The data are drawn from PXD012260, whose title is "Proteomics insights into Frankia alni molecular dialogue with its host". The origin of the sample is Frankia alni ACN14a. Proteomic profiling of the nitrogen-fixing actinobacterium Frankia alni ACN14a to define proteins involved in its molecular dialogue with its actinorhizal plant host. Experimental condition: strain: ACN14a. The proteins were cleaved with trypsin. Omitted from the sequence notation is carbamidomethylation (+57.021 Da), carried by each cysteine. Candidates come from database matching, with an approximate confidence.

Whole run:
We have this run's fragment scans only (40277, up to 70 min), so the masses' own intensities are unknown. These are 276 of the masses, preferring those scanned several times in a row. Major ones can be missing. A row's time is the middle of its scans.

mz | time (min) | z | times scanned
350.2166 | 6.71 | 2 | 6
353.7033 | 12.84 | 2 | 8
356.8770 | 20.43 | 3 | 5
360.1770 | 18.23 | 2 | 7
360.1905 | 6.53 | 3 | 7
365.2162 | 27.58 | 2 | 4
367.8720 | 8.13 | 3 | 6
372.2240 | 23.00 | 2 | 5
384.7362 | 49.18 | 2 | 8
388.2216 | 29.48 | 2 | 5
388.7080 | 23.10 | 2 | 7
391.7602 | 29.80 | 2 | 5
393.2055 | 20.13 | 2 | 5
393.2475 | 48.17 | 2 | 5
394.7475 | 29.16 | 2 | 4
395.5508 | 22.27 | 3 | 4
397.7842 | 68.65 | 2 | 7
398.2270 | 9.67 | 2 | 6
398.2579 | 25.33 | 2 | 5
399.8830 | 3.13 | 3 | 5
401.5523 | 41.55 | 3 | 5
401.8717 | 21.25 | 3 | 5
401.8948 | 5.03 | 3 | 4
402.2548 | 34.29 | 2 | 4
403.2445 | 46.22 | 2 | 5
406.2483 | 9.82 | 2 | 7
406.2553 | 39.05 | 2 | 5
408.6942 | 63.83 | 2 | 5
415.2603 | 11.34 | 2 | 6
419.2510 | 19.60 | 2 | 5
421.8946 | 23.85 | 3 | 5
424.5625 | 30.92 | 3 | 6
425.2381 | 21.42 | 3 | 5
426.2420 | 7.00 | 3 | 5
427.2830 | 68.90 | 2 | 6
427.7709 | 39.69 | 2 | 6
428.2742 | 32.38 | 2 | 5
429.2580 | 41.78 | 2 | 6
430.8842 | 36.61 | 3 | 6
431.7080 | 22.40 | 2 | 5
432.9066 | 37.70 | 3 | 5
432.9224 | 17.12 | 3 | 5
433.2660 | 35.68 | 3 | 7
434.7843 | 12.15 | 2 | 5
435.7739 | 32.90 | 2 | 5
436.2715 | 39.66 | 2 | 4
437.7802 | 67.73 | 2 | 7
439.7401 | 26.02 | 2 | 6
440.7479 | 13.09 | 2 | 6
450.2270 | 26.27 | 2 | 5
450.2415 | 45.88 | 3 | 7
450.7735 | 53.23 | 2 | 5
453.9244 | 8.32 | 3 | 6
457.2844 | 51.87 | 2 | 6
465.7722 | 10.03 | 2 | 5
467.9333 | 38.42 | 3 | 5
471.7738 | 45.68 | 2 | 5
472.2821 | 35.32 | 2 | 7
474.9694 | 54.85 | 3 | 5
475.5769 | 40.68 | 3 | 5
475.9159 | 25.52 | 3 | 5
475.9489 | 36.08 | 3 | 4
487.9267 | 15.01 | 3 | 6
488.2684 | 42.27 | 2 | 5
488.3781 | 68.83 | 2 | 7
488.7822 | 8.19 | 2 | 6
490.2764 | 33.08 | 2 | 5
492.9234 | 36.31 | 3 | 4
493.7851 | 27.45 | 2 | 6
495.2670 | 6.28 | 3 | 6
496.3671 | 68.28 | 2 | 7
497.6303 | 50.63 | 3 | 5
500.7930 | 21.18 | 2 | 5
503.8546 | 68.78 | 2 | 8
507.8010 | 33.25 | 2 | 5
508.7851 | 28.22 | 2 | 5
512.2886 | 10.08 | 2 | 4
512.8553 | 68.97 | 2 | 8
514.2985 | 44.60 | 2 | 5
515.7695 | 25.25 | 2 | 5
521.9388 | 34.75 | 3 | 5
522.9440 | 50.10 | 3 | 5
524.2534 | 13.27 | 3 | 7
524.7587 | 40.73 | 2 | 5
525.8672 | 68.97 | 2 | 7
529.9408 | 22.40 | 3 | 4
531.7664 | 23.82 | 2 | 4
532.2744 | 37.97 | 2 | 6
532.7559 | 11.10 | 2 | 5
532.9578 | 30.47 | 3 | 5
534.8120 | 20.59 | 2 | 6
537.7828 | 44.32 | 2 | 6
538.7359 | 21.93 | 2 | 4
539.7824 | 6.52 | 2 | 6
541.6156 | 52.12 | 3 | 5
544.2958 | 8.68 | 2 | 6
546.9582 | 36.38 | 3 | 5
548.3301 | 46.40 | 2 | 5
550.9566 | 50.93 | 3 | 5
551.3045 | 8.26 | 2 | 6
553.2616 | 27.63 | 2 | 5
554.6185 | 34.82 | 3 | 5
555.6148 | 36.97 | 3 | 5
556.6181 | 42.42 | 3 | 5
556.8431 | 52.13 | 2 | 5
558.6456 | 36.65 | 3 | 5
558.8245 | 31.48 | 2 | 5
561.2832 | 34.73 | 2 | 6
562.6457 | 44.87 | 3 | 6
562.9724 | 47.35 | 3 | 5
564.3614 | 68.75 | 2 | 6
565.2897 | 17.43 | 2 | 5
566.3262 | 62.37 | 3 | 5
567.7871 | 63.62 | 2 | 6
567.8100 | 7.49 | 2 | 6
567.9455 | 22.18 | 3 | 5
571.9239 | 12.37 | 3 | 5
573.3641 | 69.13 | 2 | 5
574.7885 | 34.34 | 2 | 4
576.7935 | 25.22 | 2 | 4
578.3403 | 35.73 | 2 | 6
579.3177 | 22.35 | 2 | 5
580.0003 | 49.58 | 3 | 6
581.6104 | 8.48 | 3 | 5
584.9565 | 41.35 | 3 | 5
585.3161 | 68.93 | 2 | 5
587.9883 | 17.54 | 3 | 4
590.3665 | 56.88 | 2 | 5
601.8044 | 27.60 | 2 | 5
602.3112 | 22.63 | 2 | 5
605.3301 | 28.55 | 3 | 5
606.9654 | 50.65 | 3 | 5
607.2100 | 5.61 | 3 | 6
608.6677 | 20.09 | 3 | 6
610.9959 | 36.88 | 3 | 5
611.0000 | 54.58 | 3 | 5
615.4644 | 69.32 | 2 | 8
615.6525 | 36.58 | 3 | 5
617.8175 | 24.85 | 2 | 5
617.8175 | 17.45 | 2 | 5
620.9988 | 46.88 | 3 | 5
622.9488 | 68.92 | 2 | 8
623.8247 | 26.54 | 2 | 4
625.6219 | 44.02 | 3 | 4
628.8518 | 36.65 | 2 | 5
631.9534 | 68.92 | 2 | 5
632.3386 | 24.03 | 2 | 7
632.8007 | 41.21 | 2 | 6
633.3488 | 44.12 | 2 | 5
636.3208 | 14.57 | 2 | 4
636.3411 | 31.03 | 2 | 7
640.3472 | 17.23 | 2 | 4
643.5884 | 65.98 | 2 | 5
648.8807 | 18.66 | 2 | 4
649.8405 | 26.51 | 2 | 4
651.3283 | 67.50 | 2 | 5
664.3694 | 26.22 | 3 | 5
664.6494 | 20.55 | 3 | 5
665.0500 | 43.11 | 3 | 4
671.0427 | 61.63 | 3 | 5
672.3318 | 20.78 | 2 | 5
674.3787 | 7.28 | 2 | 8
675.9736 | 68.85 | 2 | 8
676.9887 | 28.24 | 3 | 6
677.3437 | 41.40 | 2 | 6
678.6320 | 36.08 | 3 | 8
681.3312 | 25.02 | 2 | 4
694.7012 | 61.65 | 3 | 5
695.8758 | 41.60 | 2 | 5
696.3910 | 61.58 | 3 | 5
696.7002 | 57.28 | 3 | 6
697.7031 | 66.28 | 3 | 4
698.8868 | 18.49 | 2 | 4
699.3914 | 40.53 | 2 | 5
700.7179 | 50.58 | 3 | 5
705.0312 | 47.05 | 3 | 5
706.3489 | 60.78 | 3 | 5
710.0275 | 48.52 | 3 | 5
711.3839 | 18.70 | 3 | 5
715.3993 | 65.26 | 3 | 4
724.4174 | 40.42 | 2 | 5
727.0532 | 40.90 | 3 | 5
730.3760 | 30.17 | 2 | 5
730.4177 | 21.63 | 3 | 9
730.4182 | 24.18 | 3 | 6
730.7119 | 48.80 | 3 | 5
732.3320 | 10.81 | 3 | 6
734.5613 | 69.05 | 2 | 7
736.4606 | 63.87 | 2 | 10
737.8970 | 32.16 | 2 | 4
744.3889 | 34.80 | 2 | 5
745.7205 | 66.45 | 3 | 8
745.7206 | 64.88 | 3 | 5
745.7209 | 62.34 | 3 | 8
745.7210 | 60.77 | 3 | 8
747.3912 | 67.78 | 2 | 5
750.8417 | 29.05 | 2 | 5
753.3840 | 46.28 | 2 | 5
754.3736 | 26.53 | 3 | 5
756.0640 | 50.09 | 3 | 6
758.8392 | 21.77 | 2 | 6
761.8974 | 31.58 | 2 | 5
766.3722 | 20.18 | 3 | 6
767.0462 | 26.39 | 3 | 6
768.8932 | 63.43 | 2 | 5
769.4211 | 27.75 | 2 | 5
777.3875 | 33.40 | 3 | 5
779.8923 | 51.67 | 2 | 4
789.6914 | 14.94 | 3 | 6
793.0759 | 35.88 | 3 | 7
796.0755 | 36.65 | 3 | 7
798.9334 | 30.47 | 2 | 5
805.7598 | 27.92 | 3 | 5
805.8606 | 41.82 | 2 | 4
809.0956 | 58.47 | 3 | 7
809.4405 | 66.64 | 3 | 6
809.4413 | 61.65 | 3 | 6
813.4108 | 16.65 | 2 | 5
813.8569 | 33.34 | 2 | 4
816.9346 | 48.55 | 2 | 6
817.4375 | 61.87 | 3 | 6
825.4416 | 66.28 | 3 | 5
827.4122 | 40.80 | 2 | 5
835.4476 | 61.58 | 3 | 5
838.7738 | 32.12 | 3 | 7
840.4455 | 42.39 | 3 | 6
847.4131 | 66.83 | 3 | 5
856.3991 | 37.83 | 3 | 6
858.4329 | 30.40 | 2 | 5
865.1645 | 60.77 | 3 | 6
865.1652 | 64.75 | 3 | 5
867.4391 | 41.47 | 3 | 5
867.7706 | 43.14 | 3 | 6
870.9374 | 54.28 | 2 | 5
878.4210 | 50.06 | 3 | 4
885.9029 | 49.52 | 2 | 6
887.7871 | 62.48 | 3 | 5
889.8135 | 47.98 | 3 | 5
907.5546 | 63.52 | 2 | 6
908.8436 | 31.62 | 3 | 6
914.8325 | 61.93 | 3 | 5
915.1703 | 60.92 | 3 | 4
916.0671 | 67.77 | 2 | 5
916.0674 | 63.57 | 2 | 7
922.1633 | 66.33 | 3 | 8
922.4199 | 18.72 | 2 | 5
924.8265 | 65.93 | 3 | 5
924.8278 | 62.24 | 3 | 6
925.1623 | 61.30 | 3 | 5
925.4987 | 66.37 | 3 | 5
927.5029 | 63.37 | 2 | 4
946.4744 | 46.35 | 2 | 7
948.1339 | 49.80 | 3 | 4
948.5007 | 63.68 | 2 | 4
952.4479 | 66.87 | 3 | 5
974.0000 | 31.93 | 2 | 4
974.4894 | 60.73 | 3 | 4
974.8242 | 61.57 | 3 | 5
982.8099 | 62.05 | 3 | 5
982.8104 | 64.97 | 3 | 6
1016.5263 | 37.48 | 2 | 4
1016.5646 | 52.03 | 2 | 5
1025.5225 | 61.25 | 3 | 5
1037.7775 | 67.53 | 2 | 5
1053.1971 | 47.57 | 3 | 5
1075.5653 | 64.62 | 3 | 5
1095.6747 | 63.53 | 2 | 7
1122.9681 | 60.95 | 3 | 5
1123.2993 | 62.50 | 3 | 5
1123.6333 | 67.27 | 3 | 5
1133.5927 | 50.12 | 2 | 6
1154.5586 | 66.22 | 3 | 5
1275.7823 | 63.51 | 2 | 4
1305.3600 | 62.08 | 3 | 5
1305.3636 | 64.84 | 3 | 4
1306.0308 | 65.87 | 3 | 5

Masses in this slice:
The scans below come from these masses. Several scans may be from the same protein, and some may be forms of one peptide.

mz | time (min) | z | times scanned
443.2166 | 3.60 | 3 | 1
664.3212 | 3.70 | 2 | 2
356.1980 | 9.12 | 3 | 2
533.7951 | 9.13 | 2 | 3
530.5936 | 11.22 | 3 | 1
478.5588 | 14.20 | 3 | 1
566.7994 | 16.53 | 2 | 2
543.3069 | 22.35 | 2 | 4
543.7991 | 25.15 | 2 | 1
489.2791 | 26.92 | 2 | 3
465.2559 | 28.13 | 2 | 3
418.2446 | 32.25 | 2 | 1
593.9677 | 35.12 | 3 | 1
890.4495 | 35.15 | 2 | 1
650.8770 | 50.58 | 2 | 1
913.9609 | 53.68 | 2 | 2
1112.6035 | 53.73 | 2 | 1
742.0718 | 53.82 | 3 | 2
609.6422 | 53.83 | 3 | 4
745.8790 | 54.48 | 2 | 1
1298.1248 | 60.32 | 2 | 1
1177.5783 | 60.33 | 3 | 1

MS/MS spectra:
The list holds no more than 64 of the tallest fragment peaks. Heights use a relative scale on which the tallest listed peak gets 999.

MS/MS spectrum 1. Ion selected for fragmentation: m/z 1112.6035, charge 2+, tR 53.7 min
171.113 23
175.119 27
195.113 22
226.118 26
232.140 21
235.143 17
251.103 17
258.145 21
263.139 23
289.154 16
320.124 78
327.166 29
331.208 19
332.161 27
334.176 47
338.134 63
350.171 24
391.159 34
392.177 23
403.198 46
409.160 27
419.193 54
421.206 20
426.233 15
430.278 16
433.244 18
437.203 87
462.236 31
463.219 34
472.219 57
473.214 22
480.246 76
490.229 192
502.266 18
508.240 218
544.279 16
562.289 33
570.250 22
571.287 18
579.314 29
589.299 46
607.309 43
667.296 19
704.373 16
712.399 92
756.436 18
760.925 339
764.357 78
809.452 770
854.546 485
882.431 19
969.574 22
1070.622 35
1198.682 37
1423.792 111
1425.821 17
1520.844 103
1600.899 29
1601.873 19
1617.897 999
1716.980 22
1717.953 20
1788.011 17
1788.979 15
First choice: SSYVAVPPPQQTDPTLLVVGR, firm, 99%
Assignments: 175.119: y1, 232.140: y2, 331.208: y3, 430.278: y4, 854.546: y8, 969.574: y9, 1070.622: y10, 1198.682: y11, 1423.792: y13, 712.399: y13^2, 1520.844: y14, 760.925: y14^2, 1617.897: y15, 809.452: y15^2, 1716.980: y16, 1788.011: y17, 338.134: b3, 437.203: b4, 508.240: b5, 607.309: b6, 320.124: b3-H2O, 419.193: b4-H2O, 490.229: b5-H2O, 589.299: b6-H2O, 480.246: a5, 579.314: a6, 171.113: int VA, 195.113: int PP, 226.118: int PQ, 235.143: int YV-CO, 251.103: int SY, 263.139: int YV, 332.161: int SYV-H2O, 334.176: int YVA, 350.171: int SYV, 421.206: int SYVA, 433.244: int YVAV, 570.250: int PQQTD

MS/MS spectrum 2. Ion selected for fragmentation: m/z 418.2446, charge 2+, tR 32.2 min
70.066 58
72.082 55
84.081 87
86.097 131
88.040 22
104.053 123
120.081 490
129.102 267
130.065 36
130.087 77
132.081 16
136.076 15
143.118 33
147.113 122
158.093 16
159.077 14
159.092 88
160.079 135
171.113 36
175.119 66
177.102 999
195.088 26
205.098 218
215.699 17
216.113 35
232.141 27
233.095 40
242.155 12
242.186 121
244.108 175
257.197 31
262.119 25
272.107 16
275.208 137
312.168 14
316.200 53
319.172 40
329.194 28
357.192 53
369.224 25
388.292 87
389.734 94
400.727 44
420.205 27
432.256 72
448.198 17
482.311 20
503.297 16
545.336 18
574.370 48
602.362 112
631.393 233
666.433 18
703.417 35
First choice: GFGWLKK, firm, 99%
Assignments: 147.113: y1, 275.208: y2, 388.292: y3, 574.370: y4, 631.393: y5, 316.200: y5^2, 389.734: y6^2, 205.098: b2, 262.119: b3, 448.198: b4, 129.102: y1-H2O, 130.087: y1-NH3, 257.197: y2-H2O, 244.108: b3-H2O, 177.102: a2, 420.205: a4, 242.186: int LK, 357.192: int GWL, 84.081: immonium K-NH3, 86.097: immonium L/I, 120.081: immonium F, 159.092: immonium W

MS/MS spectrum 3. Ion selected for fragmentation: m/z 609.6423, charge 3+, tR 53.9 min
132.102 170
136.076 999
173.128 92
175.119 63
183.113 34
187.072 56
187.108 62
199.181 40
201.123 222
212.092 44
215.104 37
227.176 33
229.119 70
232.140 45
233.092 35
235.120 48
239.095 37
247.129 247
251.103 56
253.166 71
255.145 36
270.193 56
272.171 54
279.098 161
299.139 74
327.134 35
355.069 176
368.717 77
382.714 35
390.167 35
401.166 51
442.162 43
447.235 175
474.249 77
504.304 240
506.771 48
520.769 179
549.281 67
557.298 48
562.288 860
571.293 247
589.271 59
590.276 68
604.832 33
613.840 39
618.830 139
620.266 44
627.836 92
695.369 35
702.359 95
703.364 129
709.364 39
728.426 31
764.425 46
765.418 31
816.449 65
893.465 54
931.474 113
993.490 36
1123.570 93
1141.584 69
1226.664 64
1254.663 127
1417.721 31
First choice: LRPHPYEFTLYYDI, firm, 99%
Assignments: 132.102: y1, 247.129: y2, 270.193: b2, 504.304: b4, 764.425: b6, 382.714: b6^2, 893.465: b7, 447.235: b7^2, 520.769: b8^2, 1141.584: b9, 571.293: b9^2, 1254.663: b10, 627.836: b10^2, 1417.721: b11, 709.364: b11^2, 229.119: y2-H2O, 253.166: b2-NH3, 175.119: b3-H2O^2, 1123.570: b9-H2O, 562.288: b9-H2O^2, 618.830: b10-H2O^2, 1226.664: a10, 235.120: int PH, 251.103: int YD-CO, 279.098: int YD, 299.139: int YY-CO, 327.134: int YY, 390.167: int PYE, 442.162: int YYD, 136.076: immonium Y

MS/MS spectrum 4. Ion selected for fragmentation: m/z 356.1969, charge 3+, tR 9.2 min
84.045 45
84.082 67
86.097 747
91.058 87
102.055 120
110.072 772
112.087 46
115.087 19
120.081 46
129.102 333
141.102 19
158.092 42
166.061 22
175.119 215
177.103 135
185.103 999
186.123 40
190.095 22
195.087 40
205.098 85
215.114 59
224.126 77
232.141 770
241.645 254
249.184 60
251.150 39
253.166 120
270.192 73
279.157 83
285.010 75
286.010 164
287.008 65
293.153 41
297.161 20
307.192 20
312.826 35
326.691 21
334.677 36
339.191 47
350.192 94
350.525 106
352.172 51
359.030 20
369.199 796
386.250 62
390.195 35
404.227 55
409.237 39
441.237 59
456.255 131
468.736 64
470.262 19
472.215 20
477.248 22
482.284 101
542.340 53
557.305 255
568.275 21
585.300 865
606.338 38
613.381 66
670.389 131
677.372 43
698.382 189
First choice: LREGELHGR, firm, 99%
Assignments: 175.119: y1, 232.141: y2, 369.199: y3, 185.103: y3^2, 482.284: y4, 241.645: y4^2, 334.677: y6^2, 477.248: y8^2, 270.192: b2, 456.255: b4, 585.300: b5, 293.153: b5^2, 698.382: b6, 158.092: y1-NH3, 215.114: y2-NH3, 352.172: y3-NH3, 297.161: y5-H2O^2, 390.195: y7-H2O^2, 468.736: y8-NH3^2, 253.166: b2-NH3, 568.275: b5-NH3, 557.305: a5, 670.389: a6, 350.192: precursor-H2O^3, 350.525: precursor-NH3^3, 195.087: int HG, 251.150: int LH, 472.215: int REGE, 84.045: immonium E-H2O, 86.097: immonium L/I, 102.055: immonium E, 110.072: immonium H, 112.087: immonium R-NH3

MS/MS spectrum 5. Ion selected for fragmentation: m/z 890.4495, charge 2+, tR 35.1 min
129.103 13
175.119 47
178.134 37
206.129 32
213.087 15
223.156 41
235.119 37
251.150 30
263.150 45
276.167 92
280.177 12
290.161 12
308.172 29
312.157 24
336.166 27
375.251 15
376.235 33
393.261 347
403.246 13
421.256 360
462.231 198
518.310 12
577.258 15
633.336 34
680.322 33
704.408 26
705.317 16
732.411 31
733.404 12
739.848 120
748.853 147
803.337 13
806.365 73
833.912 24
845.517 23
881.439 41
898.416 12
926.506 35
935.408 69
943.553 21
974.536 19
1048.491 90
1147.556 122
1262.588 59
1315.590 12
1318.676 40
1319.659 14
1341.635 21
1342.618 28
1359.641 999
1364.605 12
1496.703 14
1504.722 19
First choice: LGLHPDVIETQDGETR, firm, 99%
Assignments: 175.119: y1, 276.167: y2, 462.231: y4, 577.258: y5, 705.317: y6, 806.365: y7, 935.408: y8, 1048.491: y9, 1147.556: y10, 1262.588: y11, 1359.641: y12, 680.322: y12^2, 1496.703: y13, 748.853: y13^2, 833.912: y15^2, 421.256: b4, 518.310: b5, 633.336: b6, 732.411: b7, 974.536: b9, 1318.676: b12, 1504.722: b14, 1341.635: y12-H2O, 1342.618: y12-NH3, 739.848: y13-H2O^2, 403.246: b4-H2O, 393.261: a4, 704.408: a7, 881.439: precursor-H2O^2, 213.087: int PD, 223.156: int LH-CO, 235.119: int HP, 251.150: int LH, 308.172: int GLH, 312.157: int PDV

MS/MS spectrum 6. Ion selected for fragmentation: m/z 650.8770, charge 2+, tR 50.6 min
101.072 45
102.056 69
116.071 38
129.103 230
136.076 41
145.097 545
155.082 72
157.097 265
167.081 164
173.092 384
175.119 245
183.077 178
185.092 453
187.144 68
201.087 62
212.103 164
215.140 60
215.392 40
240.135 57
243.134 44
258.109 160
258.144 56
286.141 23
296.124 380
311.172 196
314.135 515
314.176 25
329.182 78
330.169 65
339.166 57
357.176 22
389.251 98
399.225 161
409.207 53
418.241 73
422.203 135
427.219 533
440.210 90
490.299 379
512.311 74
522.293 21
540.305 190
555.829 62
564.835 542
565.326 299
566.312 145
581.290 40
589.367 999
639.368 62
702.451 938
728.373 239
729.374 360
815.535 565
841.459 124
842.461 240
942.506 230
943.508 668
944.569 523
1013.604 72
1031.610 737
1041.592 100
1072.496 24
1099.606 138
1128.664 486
First choice: TAPSELIVTTLR, firm, 99%
Assignments: 175.119: y1, 389.251: y3, 490.299: y4, 589.367: y5, 702.451: y6, 815.535: y7, 1031.610: y9, 1128.664: y10, 564.835: y10^2, 173.092: b2, 357.176: b4, 1013.604: y9-H2O, 555.829: y10-H2O^2, 155.082: b2-H2O, 339.166: b4-H2O, 581.290: b6-H2O, 145.097: a2, 329.182: a4, 157.097: int PS-CO, 167.081: int PS-H2O, 185.092: int PS, 187.144: int TL-CO, 215.140: int TL, 243.134: int EL, 296.124: int PSE-H2O, 314.135: int PSE, 330.169: int SEL, 427.219: int PSEL, 540.305: int PSELI, 639.368: int PSELIV, 102.056: immonium E
Likely also present: EAGVTLYFSGVR (2+), giving 201.087: b2, 258.109: b3, 418.241: y4, 728.373: y6, 841.459: y7, 942.506: y8

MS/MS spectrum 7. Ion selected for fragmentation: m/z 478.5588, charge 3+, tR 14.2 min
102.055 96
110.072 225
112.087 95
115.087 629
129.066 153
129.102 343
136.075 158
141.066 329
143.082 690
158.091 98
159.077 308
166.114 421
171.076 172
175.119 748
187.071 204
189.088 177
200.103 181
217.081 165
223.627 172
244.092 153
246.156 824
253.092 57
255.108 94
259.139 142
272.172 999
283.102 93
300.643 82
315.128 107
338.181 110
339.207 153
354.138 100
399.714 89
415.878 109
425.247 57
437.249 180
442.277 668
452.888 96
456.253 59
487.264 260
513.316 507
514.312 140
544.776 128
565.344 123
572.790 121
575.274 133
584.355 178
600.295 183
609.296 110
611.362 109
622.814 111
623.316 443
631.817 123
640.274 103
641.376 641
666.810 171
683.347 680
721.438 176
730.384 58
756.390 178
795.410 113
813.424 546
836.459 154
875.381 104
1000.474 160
First choice: TDEDHDGVKVYR, firm, 99%
Assignments: 175.119: y1, 338.181: y2, 437.249: y3, 565.344: y4, 721.438: y6, 836.459: y7, 487.264: y8^2, 544.776: y9^2, 609.296: y10^2, 666.810: y11^2, 217.081: b2, 158.091: y1-NH3, 600.295: y10-H2O^2, 189.088: a2, 102.055: immonium E, 110.072: immonium H, 112.087: immonium R-NH3, 136.075: immonium Y

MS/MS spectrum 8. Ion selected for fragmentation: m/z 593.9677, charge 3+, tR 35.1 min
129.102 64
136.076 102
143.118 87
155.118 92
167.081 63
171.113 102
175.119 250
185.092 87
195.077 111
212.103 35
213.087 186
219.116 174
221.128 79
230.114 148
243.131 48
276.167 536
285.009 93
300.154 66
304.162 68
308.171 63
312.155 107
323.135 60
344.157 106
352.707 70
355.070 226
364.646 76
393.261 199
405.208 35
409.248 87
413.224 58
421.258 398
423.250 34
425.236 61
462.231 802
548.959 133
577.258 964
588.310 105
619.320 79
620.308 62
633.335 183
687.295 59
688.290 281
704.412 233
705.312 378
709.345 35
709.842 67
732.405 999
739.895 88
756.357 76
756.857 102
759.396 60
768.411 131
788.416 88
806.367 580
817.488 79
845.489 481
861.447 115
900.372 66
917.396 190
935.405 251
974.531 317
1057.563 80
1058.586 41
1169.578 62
Same neutral mass as scan 5, in a different charge state and at about the same time. Recurring here: scan 5's b9, y1, y2, y4, y5, y6, y7 and y8.
First choice: LGLHPDVIETQDGETR, firm, 99%
Assignments: 175.119: y1, 276.167: y2, 405.208: y3, 462.231: y4, 577.258: y5, 705.312: y6, 806.367: y7, 935.405: y8, 171.113: b2, 421.258: b4, 633.335: b6, 732.405: b7, 845.489: b8, 423.250: b8^2, 974.531: b9, 688.290: y6-NH3, 344.157: y6-H2O^2, 917.396: y8-H2O, 1057.563: b10-H2O, 143.118: a2, 393.261: a4, 704.412: a7, 817.488: a8, 185.092: int PD-CO, 212.103: int TQ-H2O, 213.087: int PD, 230.114: int TQ, 308.171: int GLH, 312.155: int PDV

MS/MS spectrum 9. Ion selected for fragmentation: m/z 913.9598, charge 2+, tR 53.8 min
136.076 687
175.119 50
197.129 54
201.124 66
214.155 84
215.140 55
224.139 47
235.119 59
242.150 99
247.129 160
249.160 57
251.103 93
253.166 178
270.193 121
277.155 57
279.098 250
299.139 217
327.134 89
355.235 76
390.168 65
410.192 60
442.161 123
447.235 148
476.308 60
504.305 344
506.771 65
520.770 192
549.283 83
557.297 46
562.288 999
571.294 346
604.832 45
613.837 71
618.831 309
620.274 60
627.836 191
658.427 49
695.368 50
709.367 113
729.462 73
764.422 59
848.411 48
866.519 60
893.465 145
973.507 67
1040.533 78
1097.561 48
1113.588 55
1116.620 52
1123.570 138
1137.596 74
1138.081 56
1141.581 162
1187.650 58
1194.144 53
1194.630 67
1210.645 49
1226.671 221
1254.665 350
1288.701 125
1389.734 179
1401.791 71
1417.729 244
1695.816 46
The same neutral mass as scan 3, at another charge and at about the same time. Recurring here: that scan's b8^2, b9, b9^2, b10, b10^2, b11, b11^2 and y2.
First choice: LRPHPYEFTLYYDI, firm, 99%
Assignments: 247.129: y2, 410.192: y3, 270.193: b2, 504.305: b4, 764.422: b6, 893.465: b7, 447.235: b7^2, 1040.533: b8, 520.770: b8^2, 1141.581: b9, 571.294: b9^2, 1254.665: b10, 627.836: b10^2, 1417.729: b11, 709.367: b11^2, 1695.816: b13, 848.411: b13^2, 253.166: b2-NH3, 1123.570: b9-H2O, 562.288: b9-H2O^2, 618.831: b10-H2O^2, 476.308: a4, 1113.588: a9, 1226.671: a10, 1389.734: a11, 197.129: int TL-H2O, 215.140: int TL, 235.119: int PH, 249.160: int LY-CO, 251.103: int YD-CO, 277.155: int LY, 279.098: int YD, 299.139: int YY-CO, 327.134: int YY, 390.168: int PYE, 442.161: int YYD, 136.076: immonium Y
Likely also present: QLILGDNLDTEKITASYHAGVLTLR (3+), giving 175.119: y1, 242.150: b2, 355.235: b3, 658.427: y6, 729.462: y7, 866.519: y8, 1116.620: y10, 1187.650: y11, 1288.701: y12, 1401.791: y13

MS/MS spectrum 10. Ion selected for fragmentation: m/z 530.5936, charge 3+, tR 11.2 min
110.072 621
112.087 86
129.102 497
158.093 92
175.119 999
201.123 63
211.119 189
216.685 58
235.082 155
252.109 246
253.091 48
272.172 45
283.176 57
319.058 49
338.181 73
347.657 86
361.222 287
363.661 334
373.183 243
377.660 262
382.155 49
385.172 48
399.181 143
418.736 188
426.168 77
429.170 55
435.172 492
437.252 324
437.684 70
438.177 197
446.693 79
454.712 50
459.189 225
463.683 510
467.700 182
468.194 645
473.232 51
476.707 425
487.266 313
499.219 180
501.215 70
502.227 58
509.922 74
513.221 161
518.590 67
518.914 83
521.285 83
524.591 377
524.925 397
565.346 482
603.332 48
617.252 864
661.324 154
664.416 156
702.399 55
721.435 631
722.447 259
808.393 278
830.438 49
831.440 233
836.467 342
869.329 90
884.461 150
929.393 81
Compared with scan 7, the neutral mass is about 156.10 Da heavier. The peaks in common include scan 7's y1, y2, y3, y4, y6, y7 and y8^2. Shifted by that mass: scan 7's b2 to 373.183 (b3 here).
First choice: RTDEDHDGVKVYR, firm, 99%
Assignments: 175.119: y1, 338.181: y2, 437.252: y3, 565.346: y4, 283.176: y4^2, 664.416: y5, 721.435: y6, 361.222: y6^2, 836.467: y7, 418.736: y7^2, 487.266: y8^2, 373.183: b3, 502.227: b4, 617.252: b5, 377.660: b6^2, 869.329: b7, 435.172: b7^2, 463.683: b8^2, 513.221: b9^2, 158.093: y1-NH3, 426.168: b7-H2O^2, 524.591: precursor-H2O^3, 524.925: precursor-NH3^3, 253.091: int DH, 110.072: immonium H, 112.087: immonium R-NH3

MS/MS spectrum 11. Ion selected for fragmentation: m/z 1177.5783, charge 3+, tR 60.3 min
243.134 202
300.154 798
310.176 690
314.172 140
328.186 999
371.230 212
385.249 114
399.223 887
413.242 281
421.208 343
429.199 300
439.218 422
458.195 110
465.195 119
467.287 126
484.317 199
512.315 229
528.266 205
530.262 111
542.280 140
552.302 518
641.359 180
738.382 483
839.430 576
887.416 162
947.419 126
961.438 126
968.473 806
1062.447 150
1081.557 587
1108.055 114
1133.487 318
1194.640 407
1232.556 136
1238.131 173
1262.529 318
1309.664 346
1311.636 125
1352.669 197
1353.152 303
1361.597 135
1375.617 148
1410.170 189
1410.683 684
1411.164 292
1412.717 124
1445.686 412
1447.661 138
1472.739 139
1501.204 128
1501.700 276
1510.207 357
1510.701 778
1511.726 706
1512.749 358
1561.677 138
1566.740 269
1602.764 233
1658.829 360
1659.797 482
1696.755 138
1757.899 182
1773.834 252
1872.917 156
First choice: VLDALEADNDFLREGDVFTTDLIETWLEYK, firm, 99%
Assignments: 310.176: y2, 439.218: y3, 552.302: y4, 738.382: y5, 839.430: y6, 968.473: y7, 1081.557: y8, 1194.640: y9, 1309.664: y10, 1757.899: y14, 1108.055: y18^2, 1238.131: y20^2, 1352.669: y22^2, 1410.170: y23^2, 1445.686: y24^2, 1510.207: y25^2, 1566.740: y26^2, 1659.797: y28^2, 328.186: b3, 399.223: b4, 512.315: b5, 641.359: b6, 1472.739: b13, 1773.834: b16, 887.416: b16^2, 1872.917: b17, 421.208: y3-H2O, 1501.204: y25-H2O^2, 1501.700: y25-NH3^2, 1602.764: b28-NH3^2, 371.230: a4, 243.134: int LE, 300.154: int LDA, 314.172: int ALE, 413.242: int LDAL, 429.199: int DALE, 465.195: int FTTD, 530.262: int IETW, 1510.701: y25^2 iso1

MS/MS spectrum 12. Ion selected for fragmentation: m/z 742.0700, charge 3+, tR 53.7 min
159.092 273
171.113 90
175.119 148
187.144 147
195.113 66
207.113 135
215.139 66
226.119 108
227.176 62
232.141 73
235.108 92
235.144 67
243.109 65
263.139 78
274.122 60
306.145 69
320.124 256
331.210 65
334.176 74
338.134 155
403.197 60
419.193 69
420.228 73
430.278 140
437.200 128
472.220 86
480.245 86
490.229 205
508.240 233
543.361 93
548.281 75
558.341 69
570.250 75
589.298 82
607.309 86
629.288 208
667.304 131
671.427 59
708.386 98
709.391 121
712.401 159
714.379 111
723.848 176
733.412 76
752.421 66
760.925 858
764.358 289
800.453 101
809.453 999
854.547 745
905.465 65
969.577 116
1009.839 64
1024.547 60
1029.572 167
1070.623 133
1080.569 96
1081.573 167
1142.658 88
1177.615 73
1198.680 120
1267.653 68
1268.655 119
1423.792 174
The same neutral mass as scan 1, in a different charge state and at about the same time. Shared peaks include that scan's y8, y9, y10, y11, y13, y13^2, y14^2 and y15^2.
First choice: SSYVAVPPPQQTDPTLLVVGR, firm, 99%
Assignments: 175.119: y1, 232.141: y2, 331.210: y3, 430.278: y4, 543.361: y5, 854.547: y8, 969.577: y9, 1070.623: y10, 1198.680: y11, 1423.792: y13, 712.401: y13^2, 760.925: y14^2, 809.453: y15^2, 338.134: b3, 437.200: b4, 508.240: b5, 607.309: b6, 800.453: y15-H2O^2, 320.124: b3-H2O, 419.193: b4-H2O, 490.229: b5-H2O, 589.298: b6-H2O, 480.245: a5, 171.113: int VA, 187.144: int TL-CO, 195.113: int PP, 215.139: int TL, 226.119: int PQ, 227.176: int LL, 235.144: int YV-CO, 263.139: int YV, 334.176: int YVA, 420.228: int PPPQ, 548.281: int PPPQQ, 570.250: int PQQTD, 667.304: int PPQQTD

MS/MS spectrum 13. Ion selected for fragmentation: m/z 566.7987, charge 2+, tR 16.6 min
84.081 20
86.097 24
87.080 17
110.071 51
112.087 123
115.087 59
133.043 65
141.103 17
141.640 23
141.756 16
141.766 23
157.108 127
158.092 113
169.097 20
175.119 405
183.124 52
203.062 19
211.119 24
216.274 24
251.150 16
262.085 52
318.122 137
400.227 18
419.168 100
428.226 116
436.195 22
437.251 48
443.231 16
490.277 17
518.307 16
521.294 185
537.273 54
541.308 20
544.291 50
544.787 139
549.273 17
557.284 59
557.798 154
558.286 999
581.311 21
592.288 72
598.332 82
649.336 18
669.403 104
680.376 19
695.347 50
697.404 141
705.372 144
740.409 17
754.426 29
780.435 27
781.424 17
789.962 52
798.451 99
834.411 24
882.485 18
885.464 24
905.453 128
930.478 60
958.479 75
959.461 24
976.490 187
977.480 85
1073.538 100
First choice: RAAELGVTCR, firm, 99%
Assignments: 175.119: y1, 436.195: y3, 592.288: y5, 705.372: y6, 834.411: y7, 905.453: y8, 976.490: y9, 428.226: b4, 541.308: b5, 598.332: b6, 697.404: b7, 798.451: b8, 958.479: b9, 157.108: y1-H2O, 158.092: y1-NH3, 318.122: y2-NH3, 419.168: y3-NH3, 959.461: y9-NH3, 211.119: b2-NH3, 581.311: b6-NH3, 680.376: b7-NH3, 780.435: b8-H2O, 781.424: b8-NH3, 669.403: a7, 930.478: a9, 557.798: precursor-H2O^2, 558.286: precursor-NH3^2, 262.085: int TC, 86.097: immonium L/I, 112.087: immonium R-NH3, 133.043: immonium C(cam)

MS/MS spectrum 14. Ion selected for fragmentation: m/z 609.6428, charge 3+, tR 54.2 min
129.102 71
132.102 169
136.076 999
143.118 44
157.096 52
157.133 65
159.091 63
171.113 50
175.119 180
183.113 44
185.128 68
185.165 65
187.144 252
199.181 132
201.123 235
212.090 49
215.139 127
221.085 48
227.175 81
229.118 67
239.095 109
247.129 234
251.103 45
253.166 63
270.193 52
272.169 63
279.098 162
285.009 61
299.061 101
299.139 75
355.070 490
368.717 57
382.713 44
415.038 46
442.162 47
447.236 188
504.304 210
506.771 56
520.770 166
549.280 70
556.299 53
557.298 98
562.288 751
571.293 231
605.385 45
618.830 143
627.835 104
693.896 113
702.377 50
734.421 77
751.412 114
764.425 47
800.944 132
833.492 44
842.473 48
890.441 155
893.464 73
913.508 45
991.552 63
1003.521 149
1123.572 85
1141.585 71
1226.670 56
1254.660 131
Same precursor as scan 3 and at about the same time. The peaks in common include that scan's b7^2, b8^2, b9, b9^2, b10, b10^2, y1 and y2.
First choice: LRPHPYEFTLYYDI, firm, 99%
Assignments: 132.102: y1, 247.129: y2, 270.193: b2, 504.304: b4, 764.425: b6, 382.713: b6^2, 893.464: b7, 447.236: b7^2, 520.770: b8^2, 1141.585: b9, 571.293: b9^2, 1254.660: b10, 627.835: b10^2, 229.118: y2-H2O, 253.166: b2-NH3, 175.119: b3-H2O^2, 1123.572: b9-H2O, 562.288: b9-H2O^2, 618.830: b10-H2O^2, 1226.670: a10, 187.144: int TL-CO, 215.139: int TL, 251.103: int YD-CO, 279.098: int YD, 442.162: int YYD, 136.076: immonium Y

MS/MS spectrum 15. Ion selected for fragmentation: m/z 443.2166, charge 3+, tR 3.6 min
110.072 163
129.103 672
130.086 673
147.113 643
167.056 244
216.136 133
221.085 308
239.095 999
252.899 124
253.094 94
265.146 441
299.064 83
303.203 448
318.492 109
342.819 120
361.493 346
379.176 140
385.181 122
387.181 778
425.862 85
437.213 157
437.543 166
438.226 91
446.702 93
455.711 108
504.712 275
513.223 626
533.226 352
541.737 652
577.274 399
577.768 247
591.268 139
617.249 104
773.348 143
First choice: RRTDEDHDGVK, firm, 99%
Assignments: 147.113: y1, 303.203: y3, 265.146: b4^2, 773.348: b6, 387.181: b6^2, 455.711: b7^2, 513.223: b8^2, 541.737: b9^2, 591.268: b10^2, 129.103: y1-H2O, 130.086: y1-NH3, 577.274: y10-H2O^2, 446.702: b7-H2O^2, 504.712: b8-NH3^2, 533.226: b9-NH3^2, 437.213: precursor-H2O^3, 437.543: precursor-NH3^3, 253.094: int DH, 110.072: immonium H

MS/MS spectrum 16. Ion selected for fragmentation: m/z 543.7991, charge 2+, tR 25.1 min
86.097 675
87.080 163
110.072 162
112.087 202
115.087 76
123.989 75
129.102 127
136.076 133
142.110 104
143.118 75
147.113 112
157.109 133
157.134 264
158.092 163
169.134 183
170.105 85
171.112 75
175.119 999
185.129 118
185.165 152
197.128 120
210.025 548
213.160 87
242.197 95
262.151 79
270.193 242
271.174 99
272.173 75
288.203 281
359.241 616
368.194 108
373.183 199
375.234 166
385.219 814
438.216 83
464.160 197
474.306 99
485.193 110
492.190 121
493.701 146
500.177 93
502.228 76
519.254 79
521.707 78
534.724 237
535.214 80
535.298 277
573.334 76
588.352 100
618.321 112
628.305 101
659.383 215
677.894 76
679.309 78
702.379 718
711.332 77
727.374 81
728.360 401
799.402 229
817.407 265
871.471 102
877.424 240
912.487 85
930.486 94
First choice: RLN[Deamidated]EVDAIR, firm, 99%
Assignments: 175.119: y1, 288.203: y2, 359.241: y3, 573.334: y5, 702.379: y6, 817.407: y7, 930.486: y8, 270.193: b2, 385.219: b3, 728.360: b6, 799.402: b7, 912.487: b8, 157.109: y1-H2O, 158.092: y1-NH3, 271.174: y2-NH3, 368.194: b3-NH3, 711.332: b6-NH3, 242.197: a2, 157.134: int AI-CO, 185.129: int AI, 86.097: immonium L/I, 112.087: immonium R-NH3

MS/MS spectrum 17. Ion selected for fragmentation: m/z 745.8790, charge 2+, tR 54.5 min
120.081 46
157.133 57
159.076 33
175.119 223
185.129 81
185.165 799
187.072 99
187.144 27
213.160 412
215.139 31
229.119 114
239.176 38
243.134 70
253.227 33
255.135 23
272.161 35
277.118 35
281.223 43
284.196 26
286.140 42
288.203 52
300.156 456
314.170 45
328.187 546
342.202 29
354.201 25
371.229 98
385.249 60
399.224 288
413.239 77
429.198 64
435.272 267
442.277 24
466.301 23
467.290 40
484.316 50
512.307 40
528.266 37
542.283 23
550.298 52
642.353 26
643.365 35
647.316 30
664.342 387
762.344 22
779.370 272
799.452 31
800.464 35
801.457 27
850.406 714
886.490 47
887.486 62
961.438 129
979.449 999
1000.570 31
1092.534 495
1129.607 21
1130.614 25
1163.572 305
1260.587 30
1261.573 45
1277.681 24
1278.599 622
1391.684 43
Relative to scan 11, the neutral mass is about 2039.97 Da lighter. Recurring here: scan 11's b3, b4 and b5.
First choice: VLDALEADNDFLR, firm, 99%
Assignments: 175.119: y1, 288.203: y2, 435.272: y3, 550.298: y4, 664.342: y5, 779.370: y6, 850.406: y7, 979.449: y8, 1092.534: y9, 1163.572: y10, 1278.599: y11, 1391.684: y12, 213.160: b2, 328.187: b3, 399.224: b4, 512.307: b5, 647.316: y5-NH3, 762.344: y6-NH3, 961.438: y8-H2O, 1260.587: y11-H2O, 1261.573: y11-NH3, 185.165: a2, 371.229: a4, 484.316: a5, 157.133: int AL-CO, 159.076: int DA-CO, 185.129: int AL, 187.072: int DA, 215.139: int LE-CO, 229.119: int LD, 243.134: int LE, 300.156: int LDA, 314.170: int ALE, 413.239: int LDAL, 429.198: int DALE, 120.081: immonium F

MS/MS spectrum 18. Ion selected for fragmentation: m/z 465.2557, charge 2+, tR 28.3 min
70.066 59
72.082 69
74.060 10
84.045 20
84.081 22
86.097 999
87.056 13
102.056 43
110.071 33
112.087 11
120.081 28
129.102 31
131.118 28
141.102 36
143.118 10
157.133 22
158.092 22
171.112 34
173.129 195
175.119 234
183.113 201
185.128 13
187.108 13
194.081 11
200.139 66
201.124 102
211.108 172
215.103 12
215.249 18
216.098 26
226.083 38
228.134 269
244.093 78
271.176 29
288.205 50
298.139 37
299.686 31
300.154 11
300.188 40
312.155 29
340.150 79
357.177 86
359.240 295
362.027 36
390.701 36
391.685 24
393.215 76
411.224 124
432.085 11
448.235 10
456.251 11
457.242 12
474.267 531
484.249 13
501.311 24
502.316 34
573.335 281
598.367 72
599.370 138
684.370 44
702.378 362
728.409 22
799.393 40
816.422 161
Against scan 16, this peptide measures about 157.09 Da lighter. Recurring here: that scan's y1, y2, y3, y5 and y6. Shifted by that mass: that scan's b3 to 228.134 (b2 here).
First choice: LNEVDAIR, firm, 99%
Assignments: 175.119: y1, 288.205: y2, 359.240: y3, 474.267: y4, 573.335: y5, 702.378: y6, 816.422: y7, 228.134: b2, 357.177: b3, 158.092: y1-NH3, 271.176: y2-NH3, 457.242: y4-NH3, 684.370: y6-H2O, 799.393: y7-NH3, 211.108: b2-NH3, 340.150: b3-NH3, 200.139: a2, 157.133: int AI-CO, 185.128: int AI, 187.108: int VD-CO, 215.103: int VD, 216.098: int NE-CO, 226.083: int NE-H2O, 244.093: int NE, 300.154: int DAI, 72.082: immonium V, 84.045: immonium E-H2O, 86.097: immonium L/I, 87.056: immonium N, 102.056: immonium E, 112.087: immonium R-NH3

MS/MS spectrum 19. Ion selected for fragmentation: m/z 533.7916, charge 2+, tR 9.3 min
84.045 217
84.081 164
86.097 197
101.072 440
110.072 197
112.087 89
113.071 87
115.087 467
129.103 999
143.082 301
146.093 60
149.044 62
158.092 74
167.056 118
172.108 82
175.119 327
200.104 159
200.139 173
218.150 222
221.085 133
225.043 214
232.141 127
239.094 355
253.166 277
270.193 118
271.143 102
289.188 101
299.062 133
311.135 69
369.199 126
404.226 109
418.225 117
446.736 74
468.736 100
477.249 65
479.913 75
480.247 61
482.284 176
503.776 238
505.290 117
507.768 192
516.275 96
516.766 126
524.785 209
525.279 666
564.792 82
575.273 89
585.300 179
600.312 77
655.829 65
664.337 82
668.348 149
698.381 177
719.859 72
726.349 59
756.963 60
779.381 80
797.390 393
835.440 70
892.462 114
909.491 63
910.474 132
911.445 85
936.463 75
Same neutral mass as scan 4, in a different charge state and at about the same time. The peaks in common include that scan's b2, b5, b6, y1, y2, y3, y4 and y8^2.
First choice: LREGELHGR, firm, 99%
Assignments: 175.119: y1, 232.141: y2, 369.199: y3, 482.284: y4, 668.348: y6, 797.390: y7, 477.249: y8^2, 270.193: b2, 585.300: b5, 698.381: b6, 835.440: b7, 418.225: b7^2, 892.462: b8, 446.736: b8^2, 158.092: y1-NH3, 779.381: y7-H2O, 936.463: y8-NH3, 468.736: y8-NH3^2, 253.166: b2-NH3, 524.785: precursor-H2O^2, 525.279: precursor-NH3^2, 84.045: immonium E-H2O, 86.097: immonium L/I, 110.072: immonium H, 112.087: immonium R-NH3

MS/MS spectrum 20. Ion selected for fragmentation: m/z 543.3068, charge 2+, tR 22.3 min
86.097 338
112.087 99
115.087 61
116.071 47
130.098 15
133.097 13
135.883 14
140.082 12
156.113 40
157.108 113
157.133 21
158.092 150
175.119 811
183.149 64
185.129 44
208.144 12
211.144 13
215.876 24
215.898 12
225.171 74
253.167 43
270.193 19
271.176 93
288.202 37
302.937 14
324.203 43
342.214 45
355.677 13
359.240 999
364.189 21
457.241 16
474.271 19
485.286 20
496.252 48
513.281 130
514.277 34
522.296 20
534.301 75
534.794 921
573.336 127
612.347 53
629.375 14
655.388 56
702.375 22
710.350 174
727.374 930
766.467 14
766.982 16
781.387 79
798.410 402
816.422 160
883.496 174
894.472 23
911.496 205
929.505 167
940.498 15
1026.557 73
Relative to scan 16, this peptide measures about 0.98 Da lighter. Shared peaks include that scan's b2, y1, y2, y3, y5 and y6. Moved by the same mass: scan 16's b6 to 727.374, b7 to 798.410, b8 to 911.496, y7 to 816.422, y8 to 929.505.
First choice: RLNEVDAIR, firm, 99%
Assignments: 175.119: y1, 288.202: y2, 359.240: y3, 474.271: y4, 573.336: y5, 702.375: y6, 816.422: y7, 929.505: y8, 270.193: b2, 513.281: b4, 612.347: b5, 727.374: b6, 364.189: b6^2, 798.410: b7, 911.496: b8, 157.108: y1-H2O, 158.092: y1-NH3, 271.176: y2-NH3, 342.214: y3-NH3, 457.241: y4-NH3, 253.167: b2-NH3, 496.252: b4-NH3, 710.350: b6-NH3, 355.677: b6-NH3^2, 781.387: b7-NH3, 894.472: b8-NH3, 485.286: a4, 883.496: a8, 534.301: precursor-H2O^2, 534.794: precursor-NH3^2, 157.133: int AI-CO, 185.129: int AI, 86.097: immonium L/I, 112.087: immonium R-NH3

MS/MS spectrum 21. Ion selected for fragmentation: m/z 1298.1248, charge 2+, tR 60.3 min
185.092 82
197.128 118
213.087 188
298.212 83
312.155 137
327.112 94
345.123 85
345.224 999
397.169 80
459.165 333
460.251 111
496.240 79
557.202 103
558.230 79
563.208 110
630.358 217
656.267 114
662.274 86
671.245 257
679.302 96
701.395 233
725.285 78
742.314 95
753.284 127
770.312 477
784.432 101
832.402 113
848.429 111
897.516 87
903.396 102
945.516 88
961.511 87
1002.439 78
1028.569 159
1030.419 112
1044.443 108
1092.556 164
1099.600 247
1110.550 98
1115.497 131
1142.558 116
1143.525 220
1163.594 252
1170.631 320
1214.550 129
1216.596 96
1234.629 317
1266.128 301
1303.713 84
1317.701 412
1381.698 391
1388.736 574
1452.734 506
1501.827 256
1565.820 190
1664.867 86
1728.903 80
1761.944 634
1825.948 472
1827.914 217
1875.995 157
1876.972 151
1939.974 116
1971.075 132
First choice: VPDPSCNPYLAFAAMLM[Oxidation]AGLDGIR, good, 95%
Assignments: 345.224: y3, 460.251: y4, 630.358: y6, 701.395: y7, 848.429: y8, 961.511: y9, 1092.556: y10, 1163.594: y11, 1234.629: y12, 1381.698: y13, 1452.734: y14, 1565.820: y15, 1825.948: y17, 1939.974: y18, 1142.558: y21^2, 197.128: b2, 312.155: b3, 496.240: b5, 656.267: b6, 770.312: b7, 1143.525: b10, 1214.550: b11, 784.432: y8-CH4SO, 897.516: y9-CH4SO, 1099.600: y11-CH4SO, 1170.631: y12-CH4SO, 1317.701: y13-CH4SO, 1388.736: y14-CH4SO, 1501.827: y15-CH4SO, 1761.944: y17-CH4SO, 1110.550: y21-CH4SO^2, 753.284: b7-NH3, 742.314: a7, 1266.128: precursor-CH4SO^2, 185.092: int PS, 213.087: int PD, 327.112: int PSC-H2O, 345.123: int PSC, 397.169: int PDPS, 459.165: int PSCN, 557.202: int PDPSC, 671.245: int PDPSCN

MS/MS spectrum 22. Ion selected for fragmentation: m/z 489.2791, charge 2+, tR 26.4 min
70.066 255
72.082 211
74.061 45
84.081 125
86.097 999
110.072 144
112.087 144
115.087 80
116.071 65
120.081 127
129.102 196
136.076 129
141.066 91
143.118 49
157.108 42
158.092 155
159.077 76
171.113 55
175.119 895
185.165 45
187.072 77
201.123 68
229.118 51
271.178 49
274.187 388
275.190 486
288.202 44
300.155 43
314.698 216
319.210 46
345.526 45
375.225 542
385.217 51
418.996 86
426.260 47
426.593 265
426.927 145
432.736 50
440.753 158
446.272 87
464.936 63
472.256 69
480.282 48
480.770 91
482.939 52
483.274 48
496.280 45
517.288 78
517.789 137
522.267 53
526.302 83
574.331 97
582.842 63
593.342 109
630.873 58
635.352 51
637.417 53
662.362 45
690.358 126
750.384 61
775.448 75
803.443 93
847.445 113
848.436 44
First choice: IDRFSALR, firm, 99%
Assignments: 175.119: y1, 288.202: y2, 446.272: y4, 593.342: y5, 375.225: y6^2, 432.736: y7^2, 229.118: b2, 385.217: b3, 690.358: b6, 803.443: b7, 157.108: y1-H2O, 158.092: y1-NH3, 271.178: y2-NH3, 847.445: y7-NH3, 201.123: a2, 662.362: a6, 775.448: a7, 480.770: precursor-NH3^2, 141.066: int SA-H2O, 159.077: int SA, 86.097: immonium L/I, 112.087: immonium R-NH3, 120.081: immonium F

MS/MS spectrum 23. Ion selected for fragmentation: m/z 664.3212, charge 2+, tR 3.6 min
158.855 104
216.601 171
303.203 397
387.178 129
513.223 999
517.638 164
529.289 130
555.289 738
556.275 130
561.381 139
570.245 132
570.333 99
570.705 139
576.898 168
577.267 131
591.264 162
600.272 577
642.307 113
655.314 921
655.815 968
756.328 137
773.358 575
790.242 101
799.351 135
Same neutral mass as scan 15, at another charge and at about the same time. The peaks in common include scan 15's b6, b6^2, b8^2, b10^2 and y3.
First choice: RRTDEDHDGVK, good, 90%
Assignments: 303.203: y3, 555.289: y5, 799.351: y7, 529.289: b4, 773.358: b6, 387.178: b6^2, 513.223: b8^2, 591.264: b10^2, 577.267: y10-H2O^2, 756.328: b6-NH3, 655.314: precursor-H2O^2, 655.815: precursor-NH3^2

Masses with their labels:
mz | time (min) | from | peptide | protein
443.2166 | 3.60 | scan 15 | RRTDEDHDGVK | Glycosyl transferase (Q0RPI0)
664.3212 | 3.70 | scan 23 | RRTDEDHDGVK | Glycosyl transferase (Q0RPI0)
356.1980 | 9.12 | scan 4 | LREGELHGR | Glycosyl transferase (Q0RPI0)
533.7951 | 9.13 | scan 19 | LREGELHGR | Glycosyl transferase (Q0RPI0)
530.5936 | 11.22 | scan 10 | RTDEDHDGVKVYR | Glycosyl transferase (Q0RPI0)
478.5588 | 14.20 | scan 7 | TDEDHDGVKVYR | Glycosyl transferase (Q0RPI0)
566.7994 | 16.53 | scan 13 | RAAELGVTCR | Glycosyl transferase (Q0RPI0)
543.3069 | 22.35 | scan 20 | RLNEVDAIR | glnA
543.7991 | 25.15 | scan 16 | RLN[Deamidated]EVDAIR | glnA
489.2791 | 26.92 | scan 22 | IDRFSALR | Glycosyl transferase (Q0RPI0)
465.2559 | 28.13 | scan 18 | LNEVDAIR | glnA
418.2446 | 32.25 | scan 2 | GFGWLKK | Glycosyl transferase (Q0RPI0)
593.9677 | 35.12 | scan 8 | LGLHPDVIETQDGETR | Glycosyl transferase (Q0RPI0)
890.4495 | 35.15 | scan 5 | LGLHPDVIETQDGETR | Glycosyl transferase (Q0RPI0)
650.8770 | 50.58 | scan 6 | TAPSELIVTTLR | Glycosyl transferase (Q0RPI0)
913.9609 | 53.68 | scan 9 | LRPHPYEFTLYYDI | glnA
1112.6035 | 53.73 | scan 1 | SSYVAVPPPQQTDPTLLVVGR | Glycosyl transferase (Q0RPI0)
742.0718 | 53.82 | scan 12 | SSYVAVPPPQQTDPTLLVVGR | Glycosyl transferase (Q0RPI0)
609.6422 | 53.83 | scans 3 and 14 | LRPHPYEFTLYYDI | glnA
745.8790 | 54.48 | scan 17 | VLDALEADNDFLR | glnA
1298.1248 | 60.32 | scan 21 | VPDPSCNPYLAFAAMLM[Oxidation]AGLDGIR | glnA
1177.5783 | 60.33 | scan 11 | VLDALEADNDFLREGDVFTTDLIETWLEYK | glnA

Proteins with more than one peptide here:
- Scans 1, 2, 4, 5, 6, 7, 8, 10, 12, 13, 15, 19, 22 and 23: 10 peptides of Glycosyl transferase (FRAAL1901, Q0RPI0). These scans cover residues 47-60, 106-121, 147-155, 162-169, 174-192, 206-226 and 274-283 of its 417 residues.
- Scans 3, 9, 11, 14, 16, 17, 18, 20 and 21: 6 peptides of Glutamine synthetase (glnA, Q0RFE4). These scans cover residues 365-388 and 422-474 of its 474 residues.